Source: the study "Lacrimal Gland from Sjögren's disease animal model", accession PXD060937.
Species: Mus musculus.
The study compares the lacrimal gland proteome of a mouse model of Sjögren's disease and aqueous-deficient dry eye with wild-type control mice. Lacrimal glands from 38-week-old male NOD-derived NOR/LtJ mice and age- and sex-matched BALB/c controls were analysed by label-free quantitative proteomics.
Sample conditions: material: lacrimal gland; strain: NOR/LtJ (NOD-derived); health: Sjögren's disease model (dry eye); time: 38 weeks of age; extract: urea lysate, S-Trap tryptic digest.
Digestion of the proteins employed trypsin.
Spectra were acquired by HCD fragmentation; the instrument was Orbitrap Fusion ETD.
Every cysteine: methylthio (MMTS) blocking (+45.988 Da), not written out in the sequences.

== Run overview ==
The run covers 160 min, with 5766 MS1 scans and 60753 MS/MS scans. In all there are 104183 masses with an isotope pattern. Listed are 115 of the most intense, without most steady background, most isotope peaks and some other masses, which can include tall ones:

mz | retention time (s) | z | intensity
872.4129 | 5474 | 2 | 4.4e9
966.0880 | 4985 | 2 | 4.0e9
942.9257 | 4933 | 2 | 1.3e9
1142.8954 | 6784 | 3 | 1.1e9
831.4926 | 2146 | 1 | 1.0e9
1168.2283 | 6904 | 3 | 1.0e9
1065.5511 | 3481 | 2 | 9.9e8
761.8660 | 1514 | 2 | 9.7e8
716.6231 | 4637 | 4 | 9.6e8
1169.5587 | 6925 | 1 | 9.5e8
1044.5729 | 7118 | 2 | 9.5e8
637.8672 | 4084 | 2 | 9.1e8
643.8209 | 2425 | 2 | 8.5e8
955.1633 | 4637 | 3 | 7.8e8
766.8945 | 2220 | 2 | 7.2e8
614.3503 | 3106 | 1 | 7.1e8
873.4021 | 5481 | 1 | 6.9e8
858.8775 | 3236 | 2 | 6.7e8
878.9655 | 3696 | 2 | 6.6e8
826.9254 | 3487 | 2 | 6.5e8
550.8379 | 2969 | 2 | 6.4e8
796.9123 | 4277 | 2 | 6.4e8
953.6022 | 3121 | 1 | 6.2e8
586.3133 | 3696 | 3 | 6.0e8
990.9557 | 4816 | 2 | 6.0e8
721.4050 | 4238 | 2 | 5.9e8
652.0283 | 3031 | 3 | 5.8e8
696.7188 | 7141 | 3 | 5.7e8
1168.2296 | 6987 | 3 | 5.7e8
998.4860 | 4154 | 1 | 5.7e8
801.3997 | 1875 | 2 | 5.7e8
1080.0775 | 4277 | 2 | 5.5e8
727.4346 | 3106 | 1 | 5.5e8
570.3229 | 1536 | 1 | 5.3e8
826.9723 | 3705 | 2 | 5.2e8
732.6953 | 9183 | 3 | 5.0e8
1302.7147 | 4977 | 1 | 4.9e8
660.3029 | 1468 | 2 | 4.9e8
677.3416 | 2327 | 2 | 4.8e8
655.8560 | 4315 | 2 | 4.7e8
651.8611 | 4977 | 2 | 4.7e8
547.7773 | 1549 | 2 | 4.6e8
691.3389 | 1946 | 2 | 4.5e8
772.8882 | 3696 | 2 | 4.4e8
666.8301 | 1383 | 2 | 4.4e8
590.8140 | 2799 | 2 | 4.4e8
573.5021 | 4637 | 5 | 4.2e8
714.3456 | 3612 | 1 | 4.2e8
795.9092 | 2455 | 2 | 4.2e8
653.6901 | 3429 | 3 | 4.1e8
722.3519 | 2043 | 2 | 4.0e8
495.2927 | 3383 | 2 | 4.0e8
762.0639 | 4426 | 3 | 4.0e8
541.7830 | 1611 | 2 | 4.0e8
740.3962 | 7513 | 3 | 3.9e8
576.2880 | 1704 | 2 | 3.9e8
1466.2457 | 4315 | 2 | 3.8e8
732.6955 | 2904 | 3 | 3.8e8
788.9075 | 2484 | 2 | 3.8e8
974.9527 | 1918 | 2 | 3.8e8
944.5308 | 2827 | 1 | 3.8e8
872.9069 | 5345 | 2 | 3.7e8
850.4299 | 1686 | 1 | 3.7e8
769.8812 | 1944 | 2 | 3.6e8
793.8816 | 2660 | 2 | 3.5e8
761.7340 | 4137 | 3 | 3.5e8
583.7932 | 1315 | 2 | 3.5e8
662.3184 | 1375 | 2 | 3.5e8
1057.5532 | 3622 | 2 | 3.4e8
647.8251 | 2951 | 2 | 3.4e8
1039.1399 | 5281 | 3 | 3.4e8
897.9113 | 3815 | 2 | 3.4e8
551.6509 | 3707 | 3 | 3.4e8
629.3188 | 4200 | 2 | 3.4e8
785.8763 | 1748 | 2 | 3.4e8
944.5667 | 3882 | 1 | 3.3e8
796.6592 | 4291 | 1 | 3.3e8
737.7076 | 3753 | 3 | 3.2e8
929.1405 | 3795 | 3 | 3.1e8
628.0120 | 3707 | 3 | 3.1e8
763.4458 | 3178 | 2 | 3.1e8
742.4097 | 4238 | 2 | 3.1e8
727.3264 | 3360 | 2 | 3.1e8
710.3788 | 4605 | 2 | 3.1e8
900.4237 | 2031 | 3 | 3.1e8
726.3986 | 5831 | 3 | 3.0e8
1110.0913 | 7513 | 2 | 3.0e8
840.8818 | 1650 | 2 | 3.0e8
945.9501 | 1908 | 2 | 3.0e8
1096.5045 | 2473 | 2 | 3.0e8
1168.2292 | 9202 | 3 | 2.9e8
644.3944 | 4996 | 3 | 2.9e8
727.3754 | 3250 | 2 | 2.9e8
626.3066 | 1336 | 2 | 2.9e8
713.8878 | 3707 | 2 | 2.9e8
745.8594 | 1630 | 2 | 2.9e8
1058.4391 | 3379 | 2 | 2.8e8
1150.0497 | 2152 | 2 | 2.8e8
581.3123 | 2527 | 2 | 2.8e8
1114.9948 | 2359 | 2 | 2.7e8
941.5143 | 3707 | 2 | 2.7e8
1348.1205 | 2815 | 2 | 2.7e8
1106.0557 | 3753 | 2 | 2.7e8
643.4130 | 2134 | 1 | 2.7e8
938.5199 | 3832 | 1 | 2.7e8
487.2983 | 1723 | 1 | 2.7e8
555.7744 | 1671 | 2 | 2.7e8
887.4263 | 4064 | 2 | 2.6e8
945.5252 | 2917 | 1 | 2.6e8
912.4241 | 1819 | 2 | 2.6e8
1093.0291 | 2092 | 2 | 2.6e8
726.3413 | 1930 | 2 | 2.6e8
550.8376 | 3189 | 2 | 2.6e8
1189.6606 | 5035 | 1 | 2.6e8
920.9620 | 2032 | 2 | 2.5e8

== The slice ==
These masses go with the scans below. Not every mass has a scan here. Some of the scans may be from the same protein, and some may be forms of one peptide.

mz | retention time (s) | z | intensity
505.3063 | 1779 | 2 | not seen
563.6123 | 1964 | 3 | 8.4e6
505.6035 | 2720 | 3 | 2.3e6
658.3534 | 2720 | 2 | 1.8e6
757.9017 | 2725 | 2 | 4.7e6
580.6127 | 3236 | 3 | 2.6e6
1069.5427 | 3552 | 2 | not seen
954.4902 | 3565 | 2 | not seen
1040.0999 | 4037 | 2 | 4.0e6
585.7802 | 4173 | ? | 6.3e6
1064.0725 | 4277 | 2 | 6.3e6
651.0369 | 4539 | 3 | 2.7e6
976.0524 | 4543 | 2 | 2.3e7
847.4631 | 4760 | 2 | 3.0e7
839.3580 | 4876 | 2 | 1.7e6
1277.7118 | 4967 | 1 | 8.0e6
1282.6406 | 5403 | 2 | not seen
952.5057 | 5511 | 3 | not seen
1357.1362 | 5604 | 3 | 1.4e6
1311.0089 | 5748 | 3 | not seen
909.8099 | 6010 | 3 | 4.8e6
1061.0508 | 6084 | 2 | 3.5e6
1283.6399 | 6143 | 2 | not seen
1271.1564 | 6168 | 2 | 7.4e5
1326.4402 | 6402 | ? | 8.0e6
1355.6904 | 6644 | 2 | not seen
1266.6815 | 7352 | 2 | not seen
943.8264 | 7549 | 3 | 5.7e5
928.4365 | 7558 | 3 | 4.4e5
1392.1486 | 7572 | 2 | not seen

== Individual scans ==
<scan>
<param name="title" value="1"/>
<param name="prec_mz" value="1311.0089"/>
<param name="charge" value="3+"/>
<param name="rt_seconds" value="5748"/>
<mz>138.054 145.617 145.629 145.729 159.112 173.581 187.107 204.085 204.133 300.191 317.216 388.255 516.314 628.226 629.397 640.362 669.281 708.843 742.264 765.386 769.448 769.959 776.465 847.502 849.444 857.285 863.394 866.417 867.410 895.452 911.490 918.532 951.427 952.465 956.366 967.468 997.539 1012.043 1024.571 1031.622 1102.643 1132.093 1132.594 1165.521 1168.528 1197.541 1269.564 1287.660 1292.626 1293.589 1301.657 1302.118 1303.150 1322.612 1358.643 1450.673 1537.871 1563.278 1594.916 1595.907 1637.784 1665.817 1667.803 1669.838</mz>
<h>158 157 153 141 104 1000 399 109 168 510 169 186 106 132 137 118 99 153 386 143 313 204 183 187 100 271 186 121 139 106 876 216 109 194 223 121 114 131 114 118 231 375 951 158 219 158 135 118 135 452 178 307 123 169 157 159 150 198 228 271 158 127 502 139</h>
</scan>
Peptide call: no confident match

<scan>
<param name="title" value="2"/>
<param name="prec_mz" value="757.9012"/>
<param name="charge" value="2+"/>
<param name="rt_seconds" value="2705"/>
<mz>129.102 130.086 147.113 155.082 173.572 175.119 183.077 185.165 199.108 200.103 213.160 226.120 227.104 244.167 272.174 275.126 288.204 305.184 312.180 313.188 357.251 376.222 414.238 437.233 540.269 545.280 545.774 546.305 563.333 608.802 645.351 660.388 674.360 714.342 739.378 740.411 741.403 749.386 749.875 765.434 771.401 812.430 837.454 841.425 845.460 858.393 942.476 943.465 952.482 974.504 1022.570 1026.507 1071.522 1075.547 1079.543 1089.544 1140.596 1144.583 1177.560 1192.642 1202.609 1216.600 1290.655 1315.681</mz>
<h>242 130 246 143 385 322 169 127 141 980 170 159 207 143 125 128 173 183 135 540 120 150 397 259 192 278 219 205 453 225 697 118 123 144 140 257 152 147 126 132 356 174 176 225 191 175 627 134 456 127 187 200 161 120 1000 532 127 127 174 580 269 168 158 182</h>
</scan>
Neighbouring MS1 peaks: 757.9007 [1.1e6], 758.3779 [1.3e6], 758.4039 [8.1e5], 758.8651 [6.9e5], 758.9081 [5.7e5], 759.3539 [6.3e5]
Peptide call: AQIIHDSFNLASAK [high, 99%]
Assigned peaks:
* 147.113 = y_1 +K
* 305.184 = y_3 +SA
* 376.222 = y_4 +A
* 837.454 = y_8
* 952.482 = y_9 +D
* 1089.544 = y_10 +H
* 545.280 = y_10^2
* 1202.609 = y_11 +I
* 1315.681 = y_12 +I
* 200.103 = b_2 +AQ
* 313.188 = b_3 +I
* 563.333 = b_5 +IH
* 1026.507 = b_9
* 129.102 = y_1-H2O
* 130.086 = y_1-NH3
* 1071.522 = y_10-H2O
* 183.077 = b_2-NH3
* 546.305 = b_5-NH3
* 749.386 = precursor-NH3^2

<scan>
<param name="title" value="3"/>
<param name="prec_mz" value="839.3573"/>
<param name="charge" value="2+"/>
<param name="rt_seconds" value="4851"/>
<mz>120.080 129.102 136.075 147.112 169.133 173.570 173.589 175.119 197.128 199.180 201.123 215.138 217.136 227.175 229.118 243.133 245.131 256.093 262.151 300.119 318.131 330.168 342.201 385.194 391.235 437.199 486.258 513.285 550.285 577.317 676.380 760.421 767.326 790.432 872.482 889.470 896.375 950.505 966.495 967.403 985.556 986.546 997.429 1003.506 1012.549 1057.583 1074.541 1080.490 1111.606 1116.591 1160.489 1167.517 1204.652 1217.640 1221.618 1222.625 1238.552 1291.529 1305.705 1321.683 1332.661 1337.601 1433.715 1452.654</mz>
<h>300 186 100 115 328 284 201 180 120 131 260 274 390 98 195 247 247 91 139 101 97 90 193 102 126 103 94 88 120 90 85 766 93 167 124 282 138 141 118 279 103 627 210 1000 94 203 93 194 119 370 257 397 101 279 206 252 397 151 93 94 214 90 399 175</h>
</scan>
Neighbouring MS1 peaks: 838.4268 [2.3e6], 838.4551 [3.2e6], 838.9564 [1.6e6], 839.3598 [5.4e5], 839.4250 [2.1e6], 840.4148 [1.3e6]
Peptide call: GTDIMYTGTLDCWR [fairly high, 90%]
Assigned peaks:
* 175.119 = y_1 +R
* 896.375 = y_7
* 997.429 = y_8 +T
* 1160.489 = y_9 +Y
* 1291.529 = y_10 +M
* 256.093 = b_3-H2O
* 136.075 = Y immonium
Probable second peptide in the scan: ILDVASLEALNECSR/2 at m/z 839.92, with b_2 227.175, y_2 262.151, b_3 342.201, y_8 967.403, y_9 1080.490, y_10 1167.517, y_11 1238.552, y_13 1452.654

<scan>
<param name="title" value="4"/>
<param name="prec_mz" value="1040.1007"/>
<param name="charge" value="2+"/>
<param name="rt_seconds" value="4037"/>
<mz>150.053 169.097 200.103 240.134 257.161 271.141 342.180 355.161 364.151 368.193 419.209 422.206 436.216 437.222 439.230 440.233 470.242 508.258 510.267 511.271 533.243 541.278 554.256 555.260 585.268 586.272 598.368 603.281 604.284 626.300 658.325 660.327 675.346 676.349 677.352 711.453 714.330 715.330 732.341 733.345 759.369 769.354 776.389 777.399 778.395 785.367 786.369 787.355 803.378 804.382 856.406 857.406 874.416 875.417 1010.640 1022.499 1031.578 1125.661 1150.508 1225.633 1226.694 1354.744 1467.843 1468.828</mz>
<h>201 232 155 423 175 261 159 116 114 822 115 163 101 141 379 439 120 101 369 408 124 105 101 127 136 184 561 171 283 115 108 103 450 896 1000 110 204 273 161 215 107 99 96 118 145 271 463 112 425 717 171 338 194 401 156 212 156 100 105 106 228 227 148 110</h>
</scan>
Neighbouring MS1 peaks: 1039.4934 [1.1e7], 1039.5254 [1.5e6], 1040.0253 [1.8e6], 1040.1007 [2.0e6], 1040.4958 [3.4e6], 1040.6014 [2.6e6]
Peptide call: KLQNQLQTDLSVIPVINR [fairly high, 90%]
Assigned peaks:
* 598.368 = y_5
* 711.453 = y_6 +I
* 1010.640 = y_9 +LSV
* 1125.661 = y_10 +D
* 1226.694 = y_11 +T
* 1354.744 = y_12 +Q
* 1467.843 = y_13 +L
* 1031.578 = precursor-NH3^2

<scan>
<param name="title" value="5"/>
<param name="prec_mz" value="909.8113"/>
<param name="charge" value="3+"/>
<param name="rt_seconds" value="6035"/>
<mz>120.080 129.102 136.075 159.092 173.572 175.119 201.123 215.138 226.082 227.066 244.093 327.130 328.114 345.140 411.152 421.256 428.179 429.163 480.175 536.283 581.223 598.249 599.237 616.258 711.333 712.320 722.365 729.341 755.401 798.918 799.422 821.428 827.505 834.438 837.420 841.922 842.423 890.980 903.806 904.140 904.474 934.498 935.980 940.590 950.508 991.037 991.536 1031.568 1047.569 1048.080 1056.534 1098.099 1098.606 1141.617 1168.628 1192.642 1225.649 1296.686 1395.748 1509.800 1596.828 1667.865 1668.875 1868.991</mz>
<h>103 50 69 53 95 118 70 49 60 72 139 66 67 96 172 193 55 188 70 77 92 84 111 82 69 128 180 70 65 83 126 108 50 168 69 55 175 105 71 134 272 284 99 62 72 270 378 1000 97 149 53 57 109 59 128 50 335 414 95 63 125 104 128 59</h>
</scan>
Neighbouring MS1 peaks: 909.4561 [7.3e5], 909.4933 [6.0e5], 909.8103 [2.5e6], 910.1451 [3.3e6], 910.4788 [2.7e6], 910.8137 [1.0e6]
Peptide call: QDTTSTIISIASNVAGHPLVWDFVR [high, 99%]
Assigned peaks:
* 175.119 = y_1 +R
* 421.256 = y_3 +FV
* 536.283 = y_4 +D
* 722.365 = y_5 +W
* 821.428 = y_6 +V
* 1031.568 = y_8 +PL
* 1168.628 = y_9 +H
* 1225.649 = y_10 +G
* 1296.686 = y_11 +A
* 1395.748 = y_12 +V
* 1509.800 = y_13 +N
* 755.401 = y_13^2
* 1596.828 = y_14 +S
* 798.918 = y_14^2
* 1667.865 = y_15 +A
* 834.438 = y_15^2
* 890.980 = y_16^2 +I
* 991.037 = y_18^2 +IS
* 1047.569 = y_19^2 +I
* 1098.099 = y_20^2 +T
* 1141.617 = y_21^2 +S
* 244.093 = b_2 +QD
* 345.140 = b_3 +T
* 226.082 = b_2-H2O
* 227.066 = b_2-NH3
* 327.130 = b_3-H2O
* 328.114 = b_3-NH3
* 428.179 = b_4-H2O
* 429.163 = b_4-NH3
* 616.258 = b_6-H2O
* 729.341 = b_7-H2O
* 842.423 = b_8-H2O
* 903.806 = precursor-H2O^3
* 904.140 = precursor-NH3^3
* 201.123 = internal IS
* 215.138 = internal TI
* 120.080 = F immonium
* 159.092 = W immonium
* 799.422 = y_14^2+i
* 904.474 = precursor-NH3^3+i
* 991.536 = y_18^2+i
* 1048.080 = y_19^2+i
* 1098.606 = y_20^2+i
* 1668.875 = y_15+i

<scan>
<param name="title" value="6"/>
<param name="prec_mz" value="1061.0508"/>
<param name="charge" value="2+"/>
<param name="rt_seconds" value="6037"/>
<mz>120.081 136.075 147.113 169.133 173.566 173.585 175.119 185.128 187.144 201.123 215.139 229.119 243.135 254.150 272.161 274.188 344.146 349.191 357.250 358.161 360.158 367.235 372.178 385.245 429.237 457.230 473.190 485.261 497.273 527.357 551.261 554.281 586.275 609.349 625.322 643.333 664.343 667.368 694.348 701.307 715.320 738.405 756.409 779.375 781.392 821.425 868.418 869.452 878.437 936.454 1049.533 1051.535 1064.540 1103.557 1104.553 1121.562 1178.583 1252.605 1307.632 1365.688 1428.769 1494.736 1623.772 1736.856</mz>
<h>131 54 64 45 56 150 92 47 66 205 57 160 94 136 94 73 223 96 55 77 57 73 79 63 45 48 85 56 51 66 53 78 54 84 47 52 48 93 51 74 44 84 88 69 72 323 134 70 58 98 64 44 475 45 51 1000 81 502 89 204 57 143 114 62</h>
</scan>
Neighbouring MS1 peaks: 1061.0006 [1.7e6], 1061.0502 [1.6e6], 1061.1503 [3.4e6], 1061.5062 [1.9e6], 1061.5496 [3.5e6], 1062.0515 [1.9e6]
Peptide call: LASILEELMGPVSSGFSEVR [high, 99%]
Assigned peaks:
* 175.119 = y_1 +R
* 274.188 = y_2 +V
* 694.348 = y_6
* 781.392 = y_7 +S
* 868.418 = y_8 +S
* 1064.540 = y_10 +PV
* 1121.562 = y_11 +G
* 1252.605 = y_12 +M
* 1365.688 = y_13 +L
* 1494.736 = y_14 +E
* 1623.772 = y_15 +E
* 1736.856 = y_16 +L
* 185.128 = b_2 +LA
* 272.161 = b_3 +S
* 385.245 = b_4 +I
* 756.409 = b_7 +LEE
* 1103.557 = y_11-H2O
* 254.150 = b_3-H2O
* 367.235 = b_4-H2O
* 738.405 = b_7-H2O
* 357.250 = a_4
* 201.123 = internal SI
* 215.139 = internal LE-CO
* 229.119 = internal EV
* 243.135 = internal LE
* 372.178 = internal LEE
* 485.261 = internal ILEE
* 120.081 = F immonium
* 1104.553 = y_11-H2O+i

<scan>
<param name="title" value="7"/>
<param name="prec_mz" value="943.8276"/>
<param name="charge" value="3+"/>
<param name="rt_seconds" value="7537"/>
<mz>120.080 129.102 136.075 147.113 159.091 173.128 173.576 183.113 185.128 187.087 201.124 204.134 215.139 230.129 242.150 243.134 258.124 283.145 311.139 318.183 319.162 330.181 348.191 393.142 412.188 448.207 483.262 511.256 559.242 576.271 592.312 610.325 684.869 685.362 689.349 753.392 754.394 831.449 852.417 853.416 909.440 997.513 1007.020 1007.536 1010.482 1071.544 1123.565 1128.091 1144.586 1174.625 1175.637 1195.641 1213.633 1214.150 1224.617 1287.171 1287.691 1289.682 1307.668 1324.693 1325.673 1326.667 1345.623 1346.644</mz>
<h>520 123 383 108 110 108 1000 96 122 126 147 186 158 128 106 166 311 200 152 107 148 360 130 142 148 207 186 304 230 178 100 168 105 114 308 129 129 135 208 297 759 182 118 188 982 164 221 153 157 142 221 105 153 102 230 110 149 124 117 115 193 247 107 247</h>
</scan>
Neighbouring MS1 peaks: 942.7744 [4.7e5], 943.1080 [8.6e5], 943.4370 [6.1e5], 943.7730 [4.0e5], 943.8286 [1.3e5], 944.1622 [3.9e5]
Peptide call: AWFGLLEEAYNLVQHQVSEGLNALK [fairly high, 90%]
Assigned peaks:
* 147.113 = y_1 +K
* 831.449 = y_8
* 1195.641 = y_11 +HQV
* 1007.020 = y_18^2
* 1071.544 = y_19^2 +E
* 1128.091 = y_20^2 +L
* 258.124 = b_2 +AW
* 129.102 = y_1-H2O
* 230.129 = a_2
* 120.080 = F immonium
* 136.075 = Y immonium
* 159.091 = W immonium
Probable second peptide in the scan: VTFYVNENGQCSLTTITGYLQEDGK/3 at m/z 942.77, with b_2 201.124, y_2 204.134, y_3 319.162, b_3 348.191, y_4 448.207, b_4 511.256, b_5 610.325, y_6 689.349, y_9 1010.482, y_10 1123.565, y_11 1224.617

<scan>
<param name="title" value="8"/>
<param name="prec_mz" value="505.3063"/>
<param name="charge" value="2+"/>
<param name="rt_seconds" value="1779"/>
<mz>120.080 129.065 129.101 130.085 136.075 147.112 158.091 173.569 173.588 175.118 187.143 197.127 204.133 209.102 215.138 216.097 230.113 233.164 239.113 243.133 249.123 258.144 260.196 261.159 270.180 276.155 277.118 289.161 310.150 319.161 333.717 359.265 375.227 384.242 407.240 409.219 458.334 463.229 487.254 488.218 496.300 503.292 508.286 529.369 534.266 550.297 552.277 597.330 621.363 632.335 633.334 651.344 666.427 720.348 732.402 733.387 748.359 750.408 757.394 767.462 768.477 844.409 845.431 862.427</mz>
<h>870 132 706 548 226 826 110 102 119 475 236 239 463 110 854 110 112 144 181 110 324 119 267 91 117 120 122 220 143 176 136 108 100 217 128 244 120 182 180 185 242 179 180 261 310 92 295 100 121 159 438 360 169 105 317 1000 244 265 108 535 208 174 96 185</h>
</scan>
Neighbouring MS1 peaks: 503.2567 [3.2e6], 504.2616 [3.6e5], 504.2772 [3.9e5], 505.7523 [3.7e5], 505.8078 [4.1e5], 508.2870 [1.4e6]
Peptide call: EITHAVVIK [high, 99%]
Assigned peaks:
* 147.112 = y_1 +K
* 260.196 = y_2 +I
* 359.265 = y_3 +V
* 458.334 = y_4 +V
* 529.369 = y_5 +A
* 666.427 = y_6 +H
* 333.717 = y_6^2
* 384.242 = y_7^2 +T
* 243.133 = b_2 +EI
* 552.277 = b_5 +THA
* 651.344 = b_6 +V
* 750.408 = b_7 +V
* 129.101 = y_1-H2O
* 130.085 = y_1-NH3
* 463.229 = b_4-H2O
* 534.266 = b_5-H2O
* 633.334 = b_6-H2O
* 732.402 = b_7-H2O
* 215.138 = a_2
* 496.300 = precursor-H2O^2
* 270.180 = internal AVV
* 310.150 = internal THA
* 407.240 = internal HAVV
* 409.219 = internal THAV

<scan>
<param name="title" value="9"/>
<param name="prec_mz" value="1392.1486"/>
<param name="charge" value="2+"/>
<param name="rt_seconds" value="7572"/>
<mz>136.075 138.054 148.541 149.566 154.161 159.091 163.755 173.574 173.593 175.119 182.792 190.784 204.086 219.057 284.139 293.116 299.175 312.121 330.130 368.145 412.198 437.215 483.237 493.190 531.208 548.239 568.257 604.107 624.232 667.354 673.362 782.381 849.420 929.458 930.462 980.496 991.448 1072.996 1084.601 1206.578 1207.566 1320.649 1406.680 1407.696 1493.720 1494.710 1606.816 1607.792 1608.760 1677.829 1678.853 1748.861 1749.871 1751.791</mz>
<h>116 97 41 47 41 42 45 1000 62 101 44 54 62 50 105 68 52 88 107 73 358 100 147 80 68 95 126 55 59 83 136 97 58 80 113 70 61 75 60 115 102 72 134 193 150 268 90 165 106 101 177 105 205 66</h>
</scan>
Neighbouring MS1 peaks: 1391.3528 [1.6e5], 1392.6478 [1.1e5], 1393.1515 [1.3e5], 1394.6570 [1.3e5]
Peptide call: EAEYMPWQAALSSLNYFTLMFDR [high, 99%]
Assigned peaks:
* 175.119 = y_1 +R
* 437.215 = y_3 +FD
* 568.257 = y_4 +M
* 782.381 = y_6 +TL
* 929.458 = y_7 +F
* 1206.578 = y_9 +NY
* 1406.680 = y_11 +SL
* 1493.720 = y_12 +S
* 1606.816 = y_13 +L
* 1677.829 = y_14 +A
* 1748.861 = y_15 +A
* 330.130 = b_3 +EAE
* 493.190 = b_4 +Y
* 624.232 = b_5 +M
* 930.462 = y_16-NH3^2
* 312.121 = b_3-H2O
* 412.198 = internal PWQ
* 483.237 = internal PWQA
* 667.354 = internal PWQAAL
* 136.075 = Y immonium
* 159.091 = W immonium
* 1749.871 = y_15+i

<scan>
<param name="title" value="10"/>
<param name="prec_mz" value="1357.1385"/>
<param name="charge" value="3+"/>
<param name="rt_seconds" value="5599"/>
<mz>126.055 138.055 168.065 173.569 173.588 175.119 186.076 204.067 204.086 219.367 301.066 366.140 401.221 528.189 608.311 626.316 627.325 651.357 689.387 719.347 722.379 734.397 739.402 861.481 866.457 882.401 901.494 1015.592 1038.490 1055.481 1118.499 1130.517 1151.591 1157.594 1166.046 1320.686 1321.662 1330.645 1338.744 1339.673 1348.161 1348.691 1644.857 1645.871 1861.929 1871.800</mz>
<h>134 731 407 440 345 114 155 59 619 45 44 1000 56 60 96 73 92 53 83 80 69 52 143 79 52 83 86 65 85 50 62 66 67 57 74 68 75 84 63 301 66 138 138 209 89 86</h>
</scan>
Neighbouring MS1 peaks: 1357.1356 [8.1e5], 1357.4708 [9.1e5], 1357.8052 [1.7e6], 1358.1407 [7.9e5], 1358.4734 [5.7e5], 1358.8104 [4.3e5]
Peptide call: unassigned

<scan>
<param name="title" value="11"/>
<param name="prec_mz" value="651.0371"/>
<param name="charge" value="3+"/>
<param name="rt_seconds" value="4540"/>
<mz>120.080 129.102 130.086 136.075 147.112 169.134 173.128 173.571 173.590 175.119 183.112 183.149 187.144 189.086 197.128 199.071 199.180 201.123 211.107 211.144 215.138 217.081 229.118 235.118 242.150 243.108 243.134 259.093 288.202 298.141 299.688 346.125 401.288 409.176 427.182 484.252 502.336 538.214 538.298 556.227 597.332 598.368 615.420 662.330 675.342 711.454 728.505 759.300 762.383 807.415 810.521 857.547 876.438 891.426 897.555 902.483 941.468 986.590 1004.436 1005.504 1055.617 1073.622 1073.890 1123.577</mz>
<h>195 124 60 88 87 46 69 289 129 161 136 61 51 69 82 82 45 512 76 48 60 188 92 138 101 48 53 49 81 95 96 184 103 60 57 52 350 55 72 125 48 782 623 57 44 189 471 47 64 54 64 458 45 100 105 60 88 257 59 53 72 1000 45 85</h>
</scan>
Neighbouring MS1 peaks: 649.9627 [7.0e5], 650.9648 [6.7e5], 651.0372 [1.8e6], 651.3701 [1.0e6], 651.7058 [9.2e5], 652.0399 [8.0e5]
Peptide call: LQNQLQTDLSVIPVINR [high, 99%]
Assigned peaks:
* 175.119 = y_1 +R
* 598.368 = y_5
* 299.688 = y_5^2
* 711.454 = y_6 +I
* 810.521 = y_7 +V
* 897.555 = y_8 +S
* 242.150 = b_2 +LQ
* 484.252 = b_4 +NQ
* 597.332 = b_5 +L
* 941.468 = b_8 +QTD
* 1123.577 = b_10-H2O
Probable second peptide in the scan: EVSEEILTILR/2 at m/z 651.37, with b_2 229.118, y_2 288.202, y_3 401.288, y_4 502.336, y_5 615.420, y_6 728.505, y_7 857.547, y_8 986.590, y_9 1073.622

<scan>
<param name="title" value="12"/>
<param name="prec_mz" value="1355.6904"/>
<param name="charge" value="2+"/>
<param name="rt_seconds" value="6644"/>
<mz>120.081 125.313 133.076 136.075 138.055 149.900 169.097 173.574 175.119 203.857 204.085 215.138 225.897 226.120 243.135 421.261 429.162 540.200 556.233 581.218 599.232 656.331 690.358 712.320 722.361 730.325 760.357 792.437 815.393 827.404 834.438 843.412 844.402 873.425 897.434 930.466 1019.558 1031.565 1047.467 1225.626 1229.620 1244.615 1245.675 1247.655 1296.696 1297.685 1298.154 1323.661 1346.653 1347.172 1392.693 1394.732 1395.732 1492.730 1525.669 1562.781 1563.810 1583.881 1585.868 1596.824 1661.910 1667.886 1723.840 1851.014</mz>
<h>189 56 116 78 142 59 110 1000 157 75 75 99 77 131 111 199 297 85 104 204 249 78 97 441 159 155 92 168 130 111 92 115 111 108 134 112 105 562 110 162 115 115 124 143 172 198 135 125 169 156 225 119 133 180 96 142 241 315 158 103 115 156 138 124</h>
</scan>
Against scan 5, this peptide measures about 17.05 Da lighter. Shared peaks include that scan's y_1, y_3, y_5, y_8, y_11, y_14, y_15 and y_15^2.
Peptide call: [Gln->pyro-Glu]-QDTTSTIISIASNVAGHPLVWDFVR [high, 99%]
Assigned peaks:
* 175.119 = y_1 +R
* 421.261 = y_3 +FV
* 722.361 = y_5 +WD
* 1031.565 = y_8 +PLV
* 1296.696 = y_11 +AGH
* 1596.824 = y_14 +SNV
* 1667.886 = y_15 +A
* 834.438 = y_15^2
* 429.162 = b_4
* 730.325 = b_7 +STI
* 843.412 = b_8 +I
* 599.232 = b_6-H2O
* 712.320 = b_7-H2O
* 1347.172 = precursor-NH3^2
* 120.081 = F immonium

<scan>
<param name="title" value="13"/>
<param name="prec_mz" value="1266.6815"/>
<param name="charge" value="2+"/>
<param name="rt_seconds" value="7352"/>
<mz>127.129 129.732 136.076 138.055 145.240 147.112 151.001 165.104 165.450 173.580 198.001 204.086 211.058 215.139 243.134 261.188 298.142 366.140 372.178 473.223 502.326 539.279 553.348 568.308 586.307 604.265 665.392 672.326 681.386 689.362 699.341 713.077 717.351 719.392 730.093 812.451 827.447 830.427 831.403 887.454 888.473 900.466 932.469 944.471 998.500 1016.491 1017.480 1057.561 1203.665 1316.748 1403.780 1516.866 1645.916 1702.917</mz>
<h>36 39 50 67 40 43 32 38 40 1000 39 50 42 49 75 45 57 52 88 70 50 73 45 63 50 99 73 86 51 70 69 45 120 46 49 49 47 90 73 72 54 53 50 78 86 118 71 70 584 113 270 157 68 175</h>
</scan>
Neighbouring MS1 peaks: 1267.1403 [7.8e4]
Peptide call: MTLEELLGEISLPEAQLYELLK [high, 99%]
Assigned peaks:
* 147.112 = y_1 +K
* 502.326 = y_4 +ELL
* 665.392 = y_5 +Y
* 1203.665 = y_10
* 1316.748 = y_11 +L
* 1403.780 = y_12 +S
* 1516.866 = y_13 +I
* 1645.916 = y_14 +E
* 1702.917 = y_15 +G
* 604.265 = b_5
* 717.351 = b_6 +L
* 830.427 = b_7 +L
* 887.454 = b_8 +G
* 1016.491 = b_9 +E
* 699.341 = b_6-H2O
* 998.500 = b_9-H2O
* 215.139 = internal TL
* 243.134 = internal LE
* 298.142 = internal PEA
* 372.178 = internal LEE
* 473.223 = internal TLEE
* 136.076 = Y immonium

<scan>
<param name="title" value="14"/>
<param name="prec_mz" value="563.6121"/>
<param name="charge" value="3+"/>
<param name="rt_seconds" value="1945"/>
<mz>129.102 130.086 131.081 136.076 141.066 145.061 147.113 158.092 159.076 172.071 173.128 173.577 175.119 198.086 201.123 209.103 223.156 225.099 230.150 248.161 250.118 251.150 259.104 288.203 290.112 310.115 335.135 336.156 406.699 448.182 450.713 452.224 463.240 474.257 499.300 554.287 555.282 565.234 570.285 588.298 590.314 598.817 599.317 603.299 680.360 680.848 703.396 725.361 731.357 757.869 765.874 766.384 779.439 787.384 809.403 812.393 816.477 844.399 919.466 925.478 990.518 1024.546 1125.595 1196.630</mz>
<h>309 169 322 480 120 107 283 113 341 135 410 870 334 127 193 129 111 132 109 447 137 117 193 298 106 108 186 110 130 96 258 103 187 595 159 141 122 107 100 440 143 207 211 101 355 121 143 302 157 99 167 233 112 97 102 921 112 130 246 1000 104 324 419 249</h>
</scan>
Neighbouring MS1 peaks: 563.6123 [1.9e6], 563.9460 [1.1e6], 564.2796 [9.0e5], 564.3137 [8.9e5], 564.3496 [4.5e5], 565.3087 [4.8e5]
Peptide call: ASGNYATVISHNPETK [high, 99%]
Assigned peaks:
* 147.113 = y_1 +K
* 248.161 = y_2 +T
* 474.257 = y_4 +PE
* 588.298 = y_5 +N
* 725.361 = y_6 +H
* 812.393 = y_7 +S
* 406.699 = y_7^2
* 925.478 = y_8 +I
* 463.240 = y_8^2
* 1024.546 = y_9 +V
* 1125.595 = y_10 +T
* 1196.630 = y_11 +A
* 598.817 = y_11^2
* 680.360 = y_12^2 +Y
* 765.874 = y_14^2 +GN
* 809.403 = y_15^2 +S
* 159.076 = b_2 +AS
* 129.102 = y_1-H2O
* 130.086 = y_1-NH3
* 230.150 = y_2-H2O
* 570.285 = y_5-H2O
* 554.287 = y_10-H2O^2
* 590.314 = y_11-NH3^2
* 141.066 = b_2-H2O
* 198.086 = b_3-H2O
* 131.081 = a_2
* 145.061 = internal SG
* 172.071 = internal GN
* 173.128 = internal TV-CO
* 201.123 = internal TV
* 225.099 = internal SH
* 259.104 = internal SGN
* 335.135 = internal GNY
* 336.156 = internal YAT
* 452.224 = internal ISHN
* 136.076 = Y immonium
* 599.317 = y_11^2+i

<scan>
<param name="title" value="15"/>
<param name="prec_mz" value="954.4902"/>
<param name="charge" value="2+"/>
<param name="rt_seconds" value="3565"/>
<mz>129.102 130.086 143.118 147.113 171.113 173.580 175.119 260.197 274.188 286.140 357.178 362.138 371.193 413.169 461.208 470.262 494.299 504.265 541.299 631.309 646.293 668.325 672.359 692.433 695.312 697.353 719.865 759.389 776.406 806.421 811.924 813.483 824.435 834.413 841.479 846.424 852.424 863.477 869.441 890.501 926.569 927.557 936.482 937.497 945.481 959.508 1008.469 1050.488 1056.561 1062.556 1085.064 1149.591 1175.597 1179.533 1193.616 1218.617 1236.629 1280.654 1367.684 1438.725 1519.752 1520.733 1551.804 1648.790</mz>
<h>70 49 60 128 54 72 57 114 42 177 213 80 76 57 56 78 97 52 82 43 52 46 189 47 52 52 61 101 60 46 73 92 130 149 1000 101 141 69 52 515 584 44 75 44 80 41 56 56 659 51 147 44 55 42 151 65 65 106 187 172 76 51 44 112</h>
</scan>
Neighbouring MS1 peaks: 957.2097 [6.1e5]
Peptide call: AVDALASSHPLSSPADEIK [high, 99%]
Assigned peaks:
* 147.113 = y_1 +K
* 260.197 = y_2 +I
* 504.265 = y_4 +DE
* 672.359 = y_6 +PA
* 759.389 = y_7 +S
* 846.424 = y_8 +S
* 959.508 = y_9 +L
* 1056.561 = y_10 +P
* 1193.616 = y_11 +H
* 1280.654 = y_12 +S
* 1367.684 = y_13 +S
* 1438.725 = y_14 +A
* 719.865 = y_14^2
* 1551.804 = y_15 +L
* 776.406 = y_15^2
* 811.924 = y_16^2 +A
* 869.441 = y_17^2 +D
* 171.113 = b_2 +AV
* 286.140 = b_3 +D
* 357.178 = b_4 +A
* 470.262 = b_5 +L
* 541.299 = b_6 +A
* 852.424 = b_9 +SSH
* 1062.556 = b_11 +PL
* 1149.591 = b_12 +S
* 1236.629 = b_13 +S
* 1519.752 = b_16 +PAD
* 1648.790 = b_17 +E
* 129.102 = y_1-H2O
* 130.086 = y_1-NH3
* 697.353 = b_8-H2O
* 834.413 = b_9-H2O
* 1218.617 = b_13-H2O
* 143.118 = a_2
* 945.481 = precursor-H2O^2
* 371.193 = internal DALA
* 413.169 = internal PADE

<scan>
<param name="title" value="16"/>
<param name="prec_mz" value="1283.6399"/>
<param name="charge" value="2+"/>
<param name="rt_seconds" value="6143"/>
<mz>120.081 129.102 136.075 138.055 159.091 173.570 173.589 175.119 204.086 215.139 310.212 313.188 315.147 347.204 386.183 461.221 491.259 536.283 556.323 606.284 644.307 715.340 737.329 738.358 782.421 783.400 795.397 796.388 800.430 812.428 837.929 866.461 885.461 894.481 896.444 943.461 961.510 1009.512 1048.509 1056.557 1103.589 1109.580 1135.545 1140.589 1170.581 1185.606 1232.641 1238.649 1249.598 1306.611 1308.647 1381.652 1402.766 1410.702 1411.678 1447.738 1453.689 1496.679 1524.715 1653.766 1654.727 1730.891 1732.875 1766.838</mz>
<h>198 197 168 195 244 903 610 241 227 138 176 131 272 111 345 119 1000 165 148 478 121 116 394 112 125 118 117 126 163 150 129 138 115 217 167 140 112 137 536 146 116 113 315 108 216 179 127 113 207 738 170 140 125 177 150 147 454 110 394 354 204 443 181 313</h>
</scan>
Peptide call: WQALSTLLEAFGNSPTIMN[Deamidated]GSATR [high, 99%]
Assigned peaks:
* 175.119 = y_1 +R
* 347.204 = y_3 +AT
* 491.259 = y_5 +GS
* 606.284 = y_6 +N[Deamidated]
* 737.329 = y_7 +M
* 1048.509 = y_10 +PTI
* 1135.545 = y_11 +S
* 1249.598 = y_12 +N
* 1306.611 = y_13 +G
* 1453.689 = y_14 +F
* 1524.715 = y_15 +A
* 1653.766 = y_16 +E
* 1766.838 = y_17 +L
* 315.147 = b_2 +WQ
* 386.183 = b_3 +A
* 800.430 = b_7
* 782.421 = b_7-H2O
* 783.400 = b_7-NH3
* 215.139 = internal TL
* 313.188 = internal QAL
* 120.081 = F immonium
* 159.091 = W immonium

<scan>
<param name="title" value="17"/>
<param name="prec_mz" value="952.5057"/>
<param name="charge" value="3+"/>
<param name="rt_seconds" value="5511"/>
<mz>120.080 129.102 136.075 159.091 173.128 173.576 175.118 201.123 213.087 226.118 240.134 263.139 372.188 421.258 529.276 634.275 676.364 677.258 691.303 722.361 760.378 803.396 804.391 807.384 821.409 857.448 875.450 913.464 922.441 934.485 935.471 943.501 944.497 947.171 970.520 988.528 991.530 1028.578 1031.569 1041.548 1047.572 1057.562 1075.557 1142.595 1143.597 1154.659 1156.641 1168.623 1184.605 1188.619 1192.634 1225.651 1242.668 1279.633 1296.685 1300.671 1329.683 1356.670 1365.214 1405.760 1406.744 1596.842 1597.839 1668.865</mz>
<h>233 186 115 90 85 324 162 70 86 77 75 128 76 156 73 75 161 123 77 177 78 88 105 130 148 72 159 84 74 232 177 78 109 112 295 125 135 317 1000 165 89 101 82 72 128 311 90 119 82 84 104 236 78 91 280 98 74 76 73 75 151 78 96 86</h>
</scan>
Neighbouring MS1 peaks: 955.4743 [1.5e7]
Compared with scan 5, the neutral mass is about 128.08 Da heavier. The peaks in common include that scan's y_3, y_5, y_8, y_9, y_10, y_11, y_14 and y_19^2.
Peptide call: KQDTTSTIISIASNVAGHPLVWDFVR [high, 99%]
Assigned peaks:
* 175.118 = y_1 +R
* 421.258 = y_3 +FV
* 722.361 = y_5 +WD
* 1031.569 = y_8 +PLV
* 1168.623 = y_9 +H
* 1225.651 = y_10 +G
* 1296.685 = y_11 +A
* 1596.842 = y_14 +SNV
* 934.485 = y_17^2 +SIA
* 1047.572 = y_19^2 +II
* 1242.668 = y_23^2
* 372.188 = b_3 +KQD
* 875.450 = b_8
* 988.528 = b_9 +I
* 1075.557 = b_10 +S
* 804.391 = y_6-NH3
* 240.134 = b_2-NH3
* 120.080 = b_2-H2O^2
* 857.448 = b_8-H2O
* 970.520 = b_9-H2O
* 1057.562 = b_10-H2O
* 529.276 = b_10-H2O^2
* 1329.683 = b_13-NH3
* 173.128 = internal IS-CO
* 201.123 = internal IS
* 159.091 = W immonium
* 1597.839 = y_14+i

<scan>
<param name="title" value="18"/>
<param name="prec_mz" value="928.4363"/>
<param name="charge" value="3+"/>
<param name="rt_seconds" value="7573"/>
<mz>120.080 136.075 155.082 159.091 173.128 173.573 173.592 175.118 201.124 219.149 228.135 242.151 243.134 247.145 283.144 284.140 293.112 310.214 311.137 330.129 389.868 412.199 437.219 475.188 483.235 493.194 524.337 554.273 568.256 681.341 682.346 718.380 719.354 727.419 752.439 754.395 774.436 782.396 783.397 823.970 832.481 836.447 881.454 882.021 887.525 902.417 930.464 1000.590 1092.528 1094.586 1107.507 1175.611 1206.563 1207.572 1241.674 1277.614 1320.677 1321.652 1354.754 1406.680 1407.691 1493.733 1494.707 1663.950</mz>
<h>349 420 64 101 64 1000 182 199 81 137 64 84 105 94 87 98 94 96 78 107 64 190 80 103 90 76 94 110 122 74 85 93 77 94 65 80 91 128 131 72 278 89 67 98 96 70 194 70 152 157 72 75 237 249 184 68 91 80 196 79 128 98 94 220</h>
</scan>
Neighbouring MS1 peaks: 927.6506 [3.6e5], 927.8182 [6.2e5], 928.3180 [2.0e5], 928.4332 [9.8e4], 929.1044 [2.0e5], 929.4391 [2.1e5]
The same neutral mass as scan 9, in a different charge state and at about the same time. Shared peaks include scan 9's b_4, y_1, y_3, y_4, y_6, y_9, y_11 and y_12.
Peptide call: EAEYMPWQAALSSLNYFTLMFDR [high, 99%]
Assigned peaks:
* 175.118 = y_1 +R
* 437.219 = y_3 +FD
* 568.256 = y_4 +M
* 681.341 = y_5 +L
* 782.396 = y_6 +T
* 1092.528 = y_8 +YF
* 1206.563 = y_9 +N
* 1406.680 = y_11 +SL
* 1493.733 = y_12 +S
* 330.129 = b_3 +EAE
* 493.194 = b_4 +Y
* 930.464 = y_16-NH3^2
* 475.188 = b_4-H2O
* 412.199 = internal PWQ
* 483.235 = internal PWQA
* 554.273 = internal PWQAA
* 120.080 = F immonium
* 136.075 = Y immonium
* 159.091 = W immonium
* 1207.572 = y_9+i
* 1407.691 = y_11+i

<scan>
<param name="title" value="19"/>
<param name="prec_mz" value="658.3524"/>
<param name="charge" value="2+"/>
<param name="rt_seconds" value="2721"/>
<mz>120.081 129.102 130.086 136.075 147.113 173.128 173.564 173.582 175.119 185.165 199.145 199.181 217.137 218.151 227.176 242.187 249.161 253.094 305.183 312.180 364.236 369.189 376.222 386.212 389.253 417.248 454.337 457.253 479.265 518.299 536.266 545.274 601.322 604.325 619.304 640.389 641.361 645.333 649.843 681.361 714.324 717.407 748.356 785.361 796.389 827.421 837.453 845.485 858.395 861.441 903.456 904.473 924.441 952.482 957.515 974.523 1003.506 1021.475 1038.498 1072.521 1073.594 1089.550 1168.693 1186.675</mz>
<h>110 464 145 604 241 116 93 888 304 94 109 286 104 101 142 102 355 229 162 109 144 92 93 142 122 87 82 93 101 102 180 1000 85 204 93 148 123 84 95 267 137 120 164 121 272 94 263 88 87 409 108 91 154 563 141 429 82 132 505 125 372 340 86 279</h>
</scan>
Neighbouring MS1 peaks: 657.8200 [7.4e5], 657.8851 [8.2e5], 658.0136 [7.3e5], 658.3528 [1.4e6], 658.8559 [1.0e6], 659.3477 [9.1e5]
Relative to scan 2, this peptide measures about 199.10 Da lighter. The peaks in common include scan 2's y_1, y_3, y_4, y_8, y_9, y_10 and y_10^2. Shifted by that mass: scan 2's b_5 to 364.236 (b_3 here), b_9 to 827.421 (b_7 here).
Peptide call: IIHDSFNLASAK [high, 99%]
Assigned peaks:
* 147.113 = y_1 +K
* 218.151 = y_2 +A
* 305.183 = y_3 +S
* 376.222 = y_4 +A
* 837.453 = y_8
* 952.482 = y_9 +D
* 1089.550 = y_10 +H
* 545.274 = y_10^2
* 227.176 = b_2 +II
* 364.236 = b_3 +H
* 479.265 = b_4 +D
* 827.421 = b_7 +SFN
* 129.102 = y_1-H2O
* 130.086 = y_1-NH3
* 1072.521 = y_10-NH3
* 536.266 = y_10-H2O^2
* 199.181 = a_2
* 649.843 = precursor-NH3^2
* 120.081 = F immonium

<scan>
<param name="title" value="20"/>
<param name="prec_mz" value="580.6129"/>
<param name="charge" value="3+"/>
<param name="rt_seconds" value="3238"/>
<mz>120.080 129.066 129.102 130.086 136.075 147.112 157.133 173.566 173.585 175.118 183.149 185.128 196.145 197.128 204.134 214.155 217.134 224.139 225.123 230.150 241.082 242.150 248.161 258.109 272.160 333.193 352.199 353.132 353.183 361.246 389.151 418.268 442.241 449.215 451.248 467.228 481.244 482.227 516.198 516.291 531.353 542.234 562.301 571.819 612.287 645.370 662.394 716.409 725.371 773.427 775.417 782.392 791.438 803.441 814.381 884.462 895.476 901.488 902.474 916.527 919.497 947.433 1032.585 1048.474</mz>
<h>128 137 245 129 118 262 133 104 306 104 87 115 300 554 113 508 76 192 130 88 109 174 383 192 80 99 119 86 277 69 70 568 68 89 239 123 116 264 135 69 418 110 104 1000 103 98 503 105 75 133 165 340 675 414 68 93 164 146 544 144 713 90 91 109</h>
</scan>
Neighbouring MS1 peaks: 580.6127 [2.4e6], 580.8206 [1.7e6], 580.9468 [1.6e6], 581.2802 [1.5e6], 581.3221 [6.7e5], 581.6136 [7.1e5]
Peptide call: IAAEGIHTGQFVYCGK [medium, 80%]
Assigned peaks:
* 147.112 = y_1 +K
* 204.134 = y_2 +G
* 353.132 = y_3 +C
* 516.198 = y_4 +Y
* 1048.474 = y_9
* 185.128 = b_2 +IA
* 129.102 = y_1-H2O
* 130.086 = y_1-NH3
* 775.417 = b_8-H2O
* 481.244 = b_10-NH3^2
* 157.133 = a_2
* 120.080 = F immonium
* 136.075 = Y immonium

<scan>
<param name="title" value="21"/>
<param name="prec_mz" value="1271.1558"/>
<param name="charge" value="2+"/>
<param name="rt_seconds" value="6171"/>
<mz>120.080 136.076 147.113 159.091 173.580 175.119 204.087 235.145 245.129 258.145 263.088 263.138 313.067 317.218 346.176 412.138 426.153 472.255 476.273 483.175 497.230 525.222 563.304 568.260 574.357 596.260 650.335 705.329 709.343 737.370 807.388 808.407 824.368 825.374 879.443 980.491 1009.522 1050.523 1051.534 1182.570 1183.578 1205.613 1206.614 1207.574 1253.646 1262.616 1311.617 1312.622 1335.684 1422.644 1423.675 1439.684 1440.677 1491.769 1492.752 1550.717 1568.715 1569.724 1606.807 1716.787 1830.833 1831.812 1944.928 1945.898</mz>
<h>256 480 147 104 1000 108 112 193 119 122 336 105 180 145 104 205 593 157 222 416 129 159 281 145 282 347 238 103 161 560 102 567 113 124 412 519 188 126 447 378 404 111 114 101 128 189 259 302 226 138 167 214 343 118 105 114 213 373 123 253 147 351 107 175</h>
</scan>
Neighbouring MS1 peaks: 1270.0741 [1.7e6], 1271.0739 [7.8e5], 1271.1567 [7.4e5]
Peptide call: VPFLNSYIDGVTMEEATVSGILGK selected as M+1 [low, 60%]
Assigned peaks:
* 147.113 = y_1 +K
* 317.218 = y_3 +LG
* 574.357 = y_6 +SGI
* 1335.684 = y_13
* 1491.769 = y_15 +GV
* 1606.807 = y_16 +D
* 1205.613 = b_11
* 120.080 = F immonium
* 136.076 = Y immonium
* 1206.614 = b_11+i

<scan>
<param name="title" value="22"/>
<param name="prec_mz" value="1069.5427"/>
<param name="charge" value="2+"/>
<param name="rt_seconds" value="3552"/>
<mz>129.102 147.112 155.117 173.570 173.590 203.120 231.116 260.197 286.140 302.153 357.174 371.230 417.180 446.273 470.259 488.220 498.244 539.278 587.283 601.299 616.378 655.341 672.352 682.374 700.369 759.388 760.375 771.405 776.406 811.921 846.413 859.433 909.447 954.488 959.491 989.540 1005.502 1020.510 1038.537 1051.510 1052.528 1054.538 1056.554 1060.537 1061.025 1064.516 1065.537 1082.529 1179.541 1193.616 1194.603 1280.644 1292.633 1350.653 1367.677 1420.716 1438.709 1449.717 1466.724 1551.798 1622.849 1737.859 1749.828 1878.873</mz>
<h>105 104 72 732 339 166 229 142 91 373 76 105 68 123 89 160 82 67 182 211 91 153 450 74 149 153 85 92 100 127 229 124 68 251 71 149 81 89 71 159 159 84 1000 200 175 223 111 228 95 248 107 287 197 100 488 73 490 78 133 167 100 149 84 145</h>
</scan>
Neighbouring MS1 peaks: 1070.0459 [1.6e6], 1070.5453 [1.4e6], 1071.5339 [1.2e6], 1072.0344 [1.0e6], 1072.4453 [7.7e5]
Against scan 15, the neutral mass is about 230.10 Da heavier. Recurring here: that scan's y_10, y_11, y_12, y_13, y_14, y_15, y_15^2 and y_16^2. Shifted by that mass: scan 15's b_4 to 587.283 (b_6 here), b_5 to 700.369 (b_7 here), b_6 to 771.405 (b_8 here), b_9 to 1082.529 (b_11 here), b_13 to 1466.724 (b_15 here).
Peptide call: VMAVDALASSHPLSSPADEIK [high, 99%]
Assigned peaks:
* 147.112 = y_1 +K
* 260.197 = y_2 +I
* 672.352 = y_6
* 759.388 = y_7 +S
* 846.413 = y_8 +S
* 959.491 = y_9 +L
* 1056.554 = y_10 +P
* 1193.616 = y_11 +H
* 1280.644 = y_12 +S
* 1367.677 = y_13 +S
* 1438.709 = y_14 +A
* 1551.798 = y_15 +L
* 776.406 = y_15^2
* 1622.849 = y_16 +A
* 811.921 = y_16^2
* 1737.859 = y_17 +D
* 954.488 = y_19^2 +AV
* 231.116 = b_2 +VM
* 302.153 = b_3 +A
* 587.283 = b_6 +VDA
* 700.369 = b_7 +L
* 771.405 = b_8 +A
* 1082.529 = b_11 +SSH
* 1466.724 = b_15
* 1749.828 = b_18 +PAD
* 1878.873 = b_19 +E
* 129.102 = y_1-H2O
* 371.230 = y_3-H2O
* 1038.537 = y_10-H2O
* 1350.653 = y_13-NH3
* 1420.716 = y_14-H2O
* 1064.516 = b_11-H2O
* 203.120 = a_2
* 1054.538 = a_11
* 1060.537 = precursor-H2O^2
* 1061.025 = precursor-NH3^2
* 286.140 = internal AVD
* 357.174 = internal AVDA
* 417.180 = internal MAVD

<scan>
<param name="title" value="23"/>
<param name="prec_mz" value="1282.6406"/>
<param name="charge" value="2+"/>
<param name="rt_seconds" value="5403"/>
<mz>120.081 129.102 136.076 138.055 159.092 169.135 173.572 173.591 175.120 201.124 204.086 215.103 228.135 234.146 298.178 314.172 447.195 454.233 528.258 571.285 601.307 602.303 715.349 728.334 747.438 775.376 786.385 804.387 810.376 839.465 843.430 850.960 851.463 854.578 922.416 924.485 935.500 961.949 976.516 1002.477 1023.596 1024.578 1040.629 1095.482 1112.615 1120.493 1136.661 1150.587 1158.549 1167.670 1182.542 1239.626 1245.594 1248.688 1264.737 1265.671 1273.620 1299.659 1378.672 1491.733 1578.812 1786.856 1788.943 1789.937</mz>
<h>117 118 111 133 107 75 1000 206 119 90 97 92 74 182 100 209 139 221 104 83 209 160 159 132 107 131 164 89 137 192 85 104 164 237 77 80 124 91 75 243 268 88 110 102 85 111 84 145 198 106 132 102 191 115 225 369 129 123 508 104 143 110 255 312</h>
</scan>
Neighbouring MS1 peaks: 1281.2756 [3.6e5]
Peptide call: DVVMTQTPLSLPVSLGDQASISCR selected as M+1 [fairly high, 90%]
Assigned peaks:
* 175.120 = y_1 +R
* 1095.482 = y_10
* 1182.542 = y_11 +S
* 1378.672 = y_13 +PV
* 1491.733 = y_14 +L
* 215.103 = b_2 +DV
* 314.172 = b_3 +V
* 775.376 = b_7
* 528.258 = b_5-H2O
* 1273.620 = precursor-NH3^2

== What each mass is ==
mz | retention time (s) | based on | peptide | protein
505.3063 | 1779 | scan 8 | EITHAVVIK | Eif3c
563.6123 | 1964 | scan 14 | ASGNYATVISHNPETK | Rpl8
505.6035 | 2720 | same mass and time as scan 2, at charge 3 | AQIIHDSFNLASAK | Anpep
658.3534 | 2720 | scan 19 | IIHDSFNLASAK | Anpep
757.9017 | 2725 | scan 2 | AQIIHDSFNLASAK | Anpep
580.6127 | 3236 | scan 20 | IAAEGIHTGQFVYCGK (uncertain) | Rpl8, if the peptide is right
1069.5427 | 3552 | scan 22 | VMAVDALASSHPLSSPADEIK | Anpep
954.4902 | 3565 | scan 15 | AVDALASSHPLSSPADEIK | Anpep
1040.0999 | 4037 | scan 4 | KLQNQLQTDLSVIPVINR | Anpep
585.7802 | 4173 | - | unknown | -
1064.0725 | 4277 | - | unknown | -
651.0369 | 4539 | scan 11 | LQNQLQTDLSVIPVINR | Anpep
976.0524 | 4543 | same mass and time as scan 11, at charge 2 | LQNQLQTDLSVIPVINR | Anpep
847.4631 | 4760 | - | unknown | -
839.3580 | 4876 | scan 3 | GTDIMYTGTLDCWR | Slc25a5
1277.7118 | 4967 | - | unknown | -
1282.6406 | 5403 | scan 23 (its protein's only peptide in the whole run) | DVVMTQTPLSLPVSLGDQASISCR selected as M+1 | Ig kappa chain V-II region 26-10 (P01631) (rests on one peptide)
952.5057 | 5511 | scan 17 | KQDTTSTIISIASNVAGHPLVWDFVR | Anpep
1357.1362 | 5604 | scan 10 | unknown | -
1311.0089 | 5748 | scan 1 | unknown | -
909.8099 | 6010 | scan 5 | QDTTSTIISIASNVAGHPLVWDFVR | Anpep
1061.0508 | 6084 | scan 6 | LASILEELMGPVSSGFSEVR | Niban1
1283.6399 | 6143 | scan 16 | WQALSTLLEAFGNSPTIMN[Deamidated]GSATR | Myo18a
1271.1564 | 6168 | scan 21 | VPFLNSYIDGVTMEEATVSGILGK selected as M+1 (uncertain) | Zc3hav1, if the peptide is right
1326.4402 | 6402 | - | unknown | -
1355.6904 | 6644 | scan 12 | [Gln->pyro-Glu]-QDTTSTIISIASNVAGHPLVWDFVR | Anpep
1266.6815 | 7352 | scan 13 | MTLEELLGEISLPEAQLYELLK | Zc3hav1
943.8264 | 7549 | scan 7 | AWFGLLEEAYNLVQHQVSEGLNALK | Niban1
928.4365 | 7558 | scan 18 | EAEYMPWQAALSSLNYFTLMFDR | Anpep
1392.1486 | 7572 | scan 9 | EAEYMPWQAALSSLNYFTLMFDR | Anpep

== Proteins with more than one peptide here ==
- Scans 2, 4, 5, 9, 11, 12, 15, 17, 18, 19 and 22: 9 peptides of Aminopeptidase N (Anpep, P97449). These scans cover residues 442-462, 640-671, 688-710 and 855-880 of its 966 residues.
- Scans 6 and 7: 2 peptides of Protein Niban 1 (Niban1, Q3UW53). These scans cover residues 270-294 and 346-365 of its 926 residues.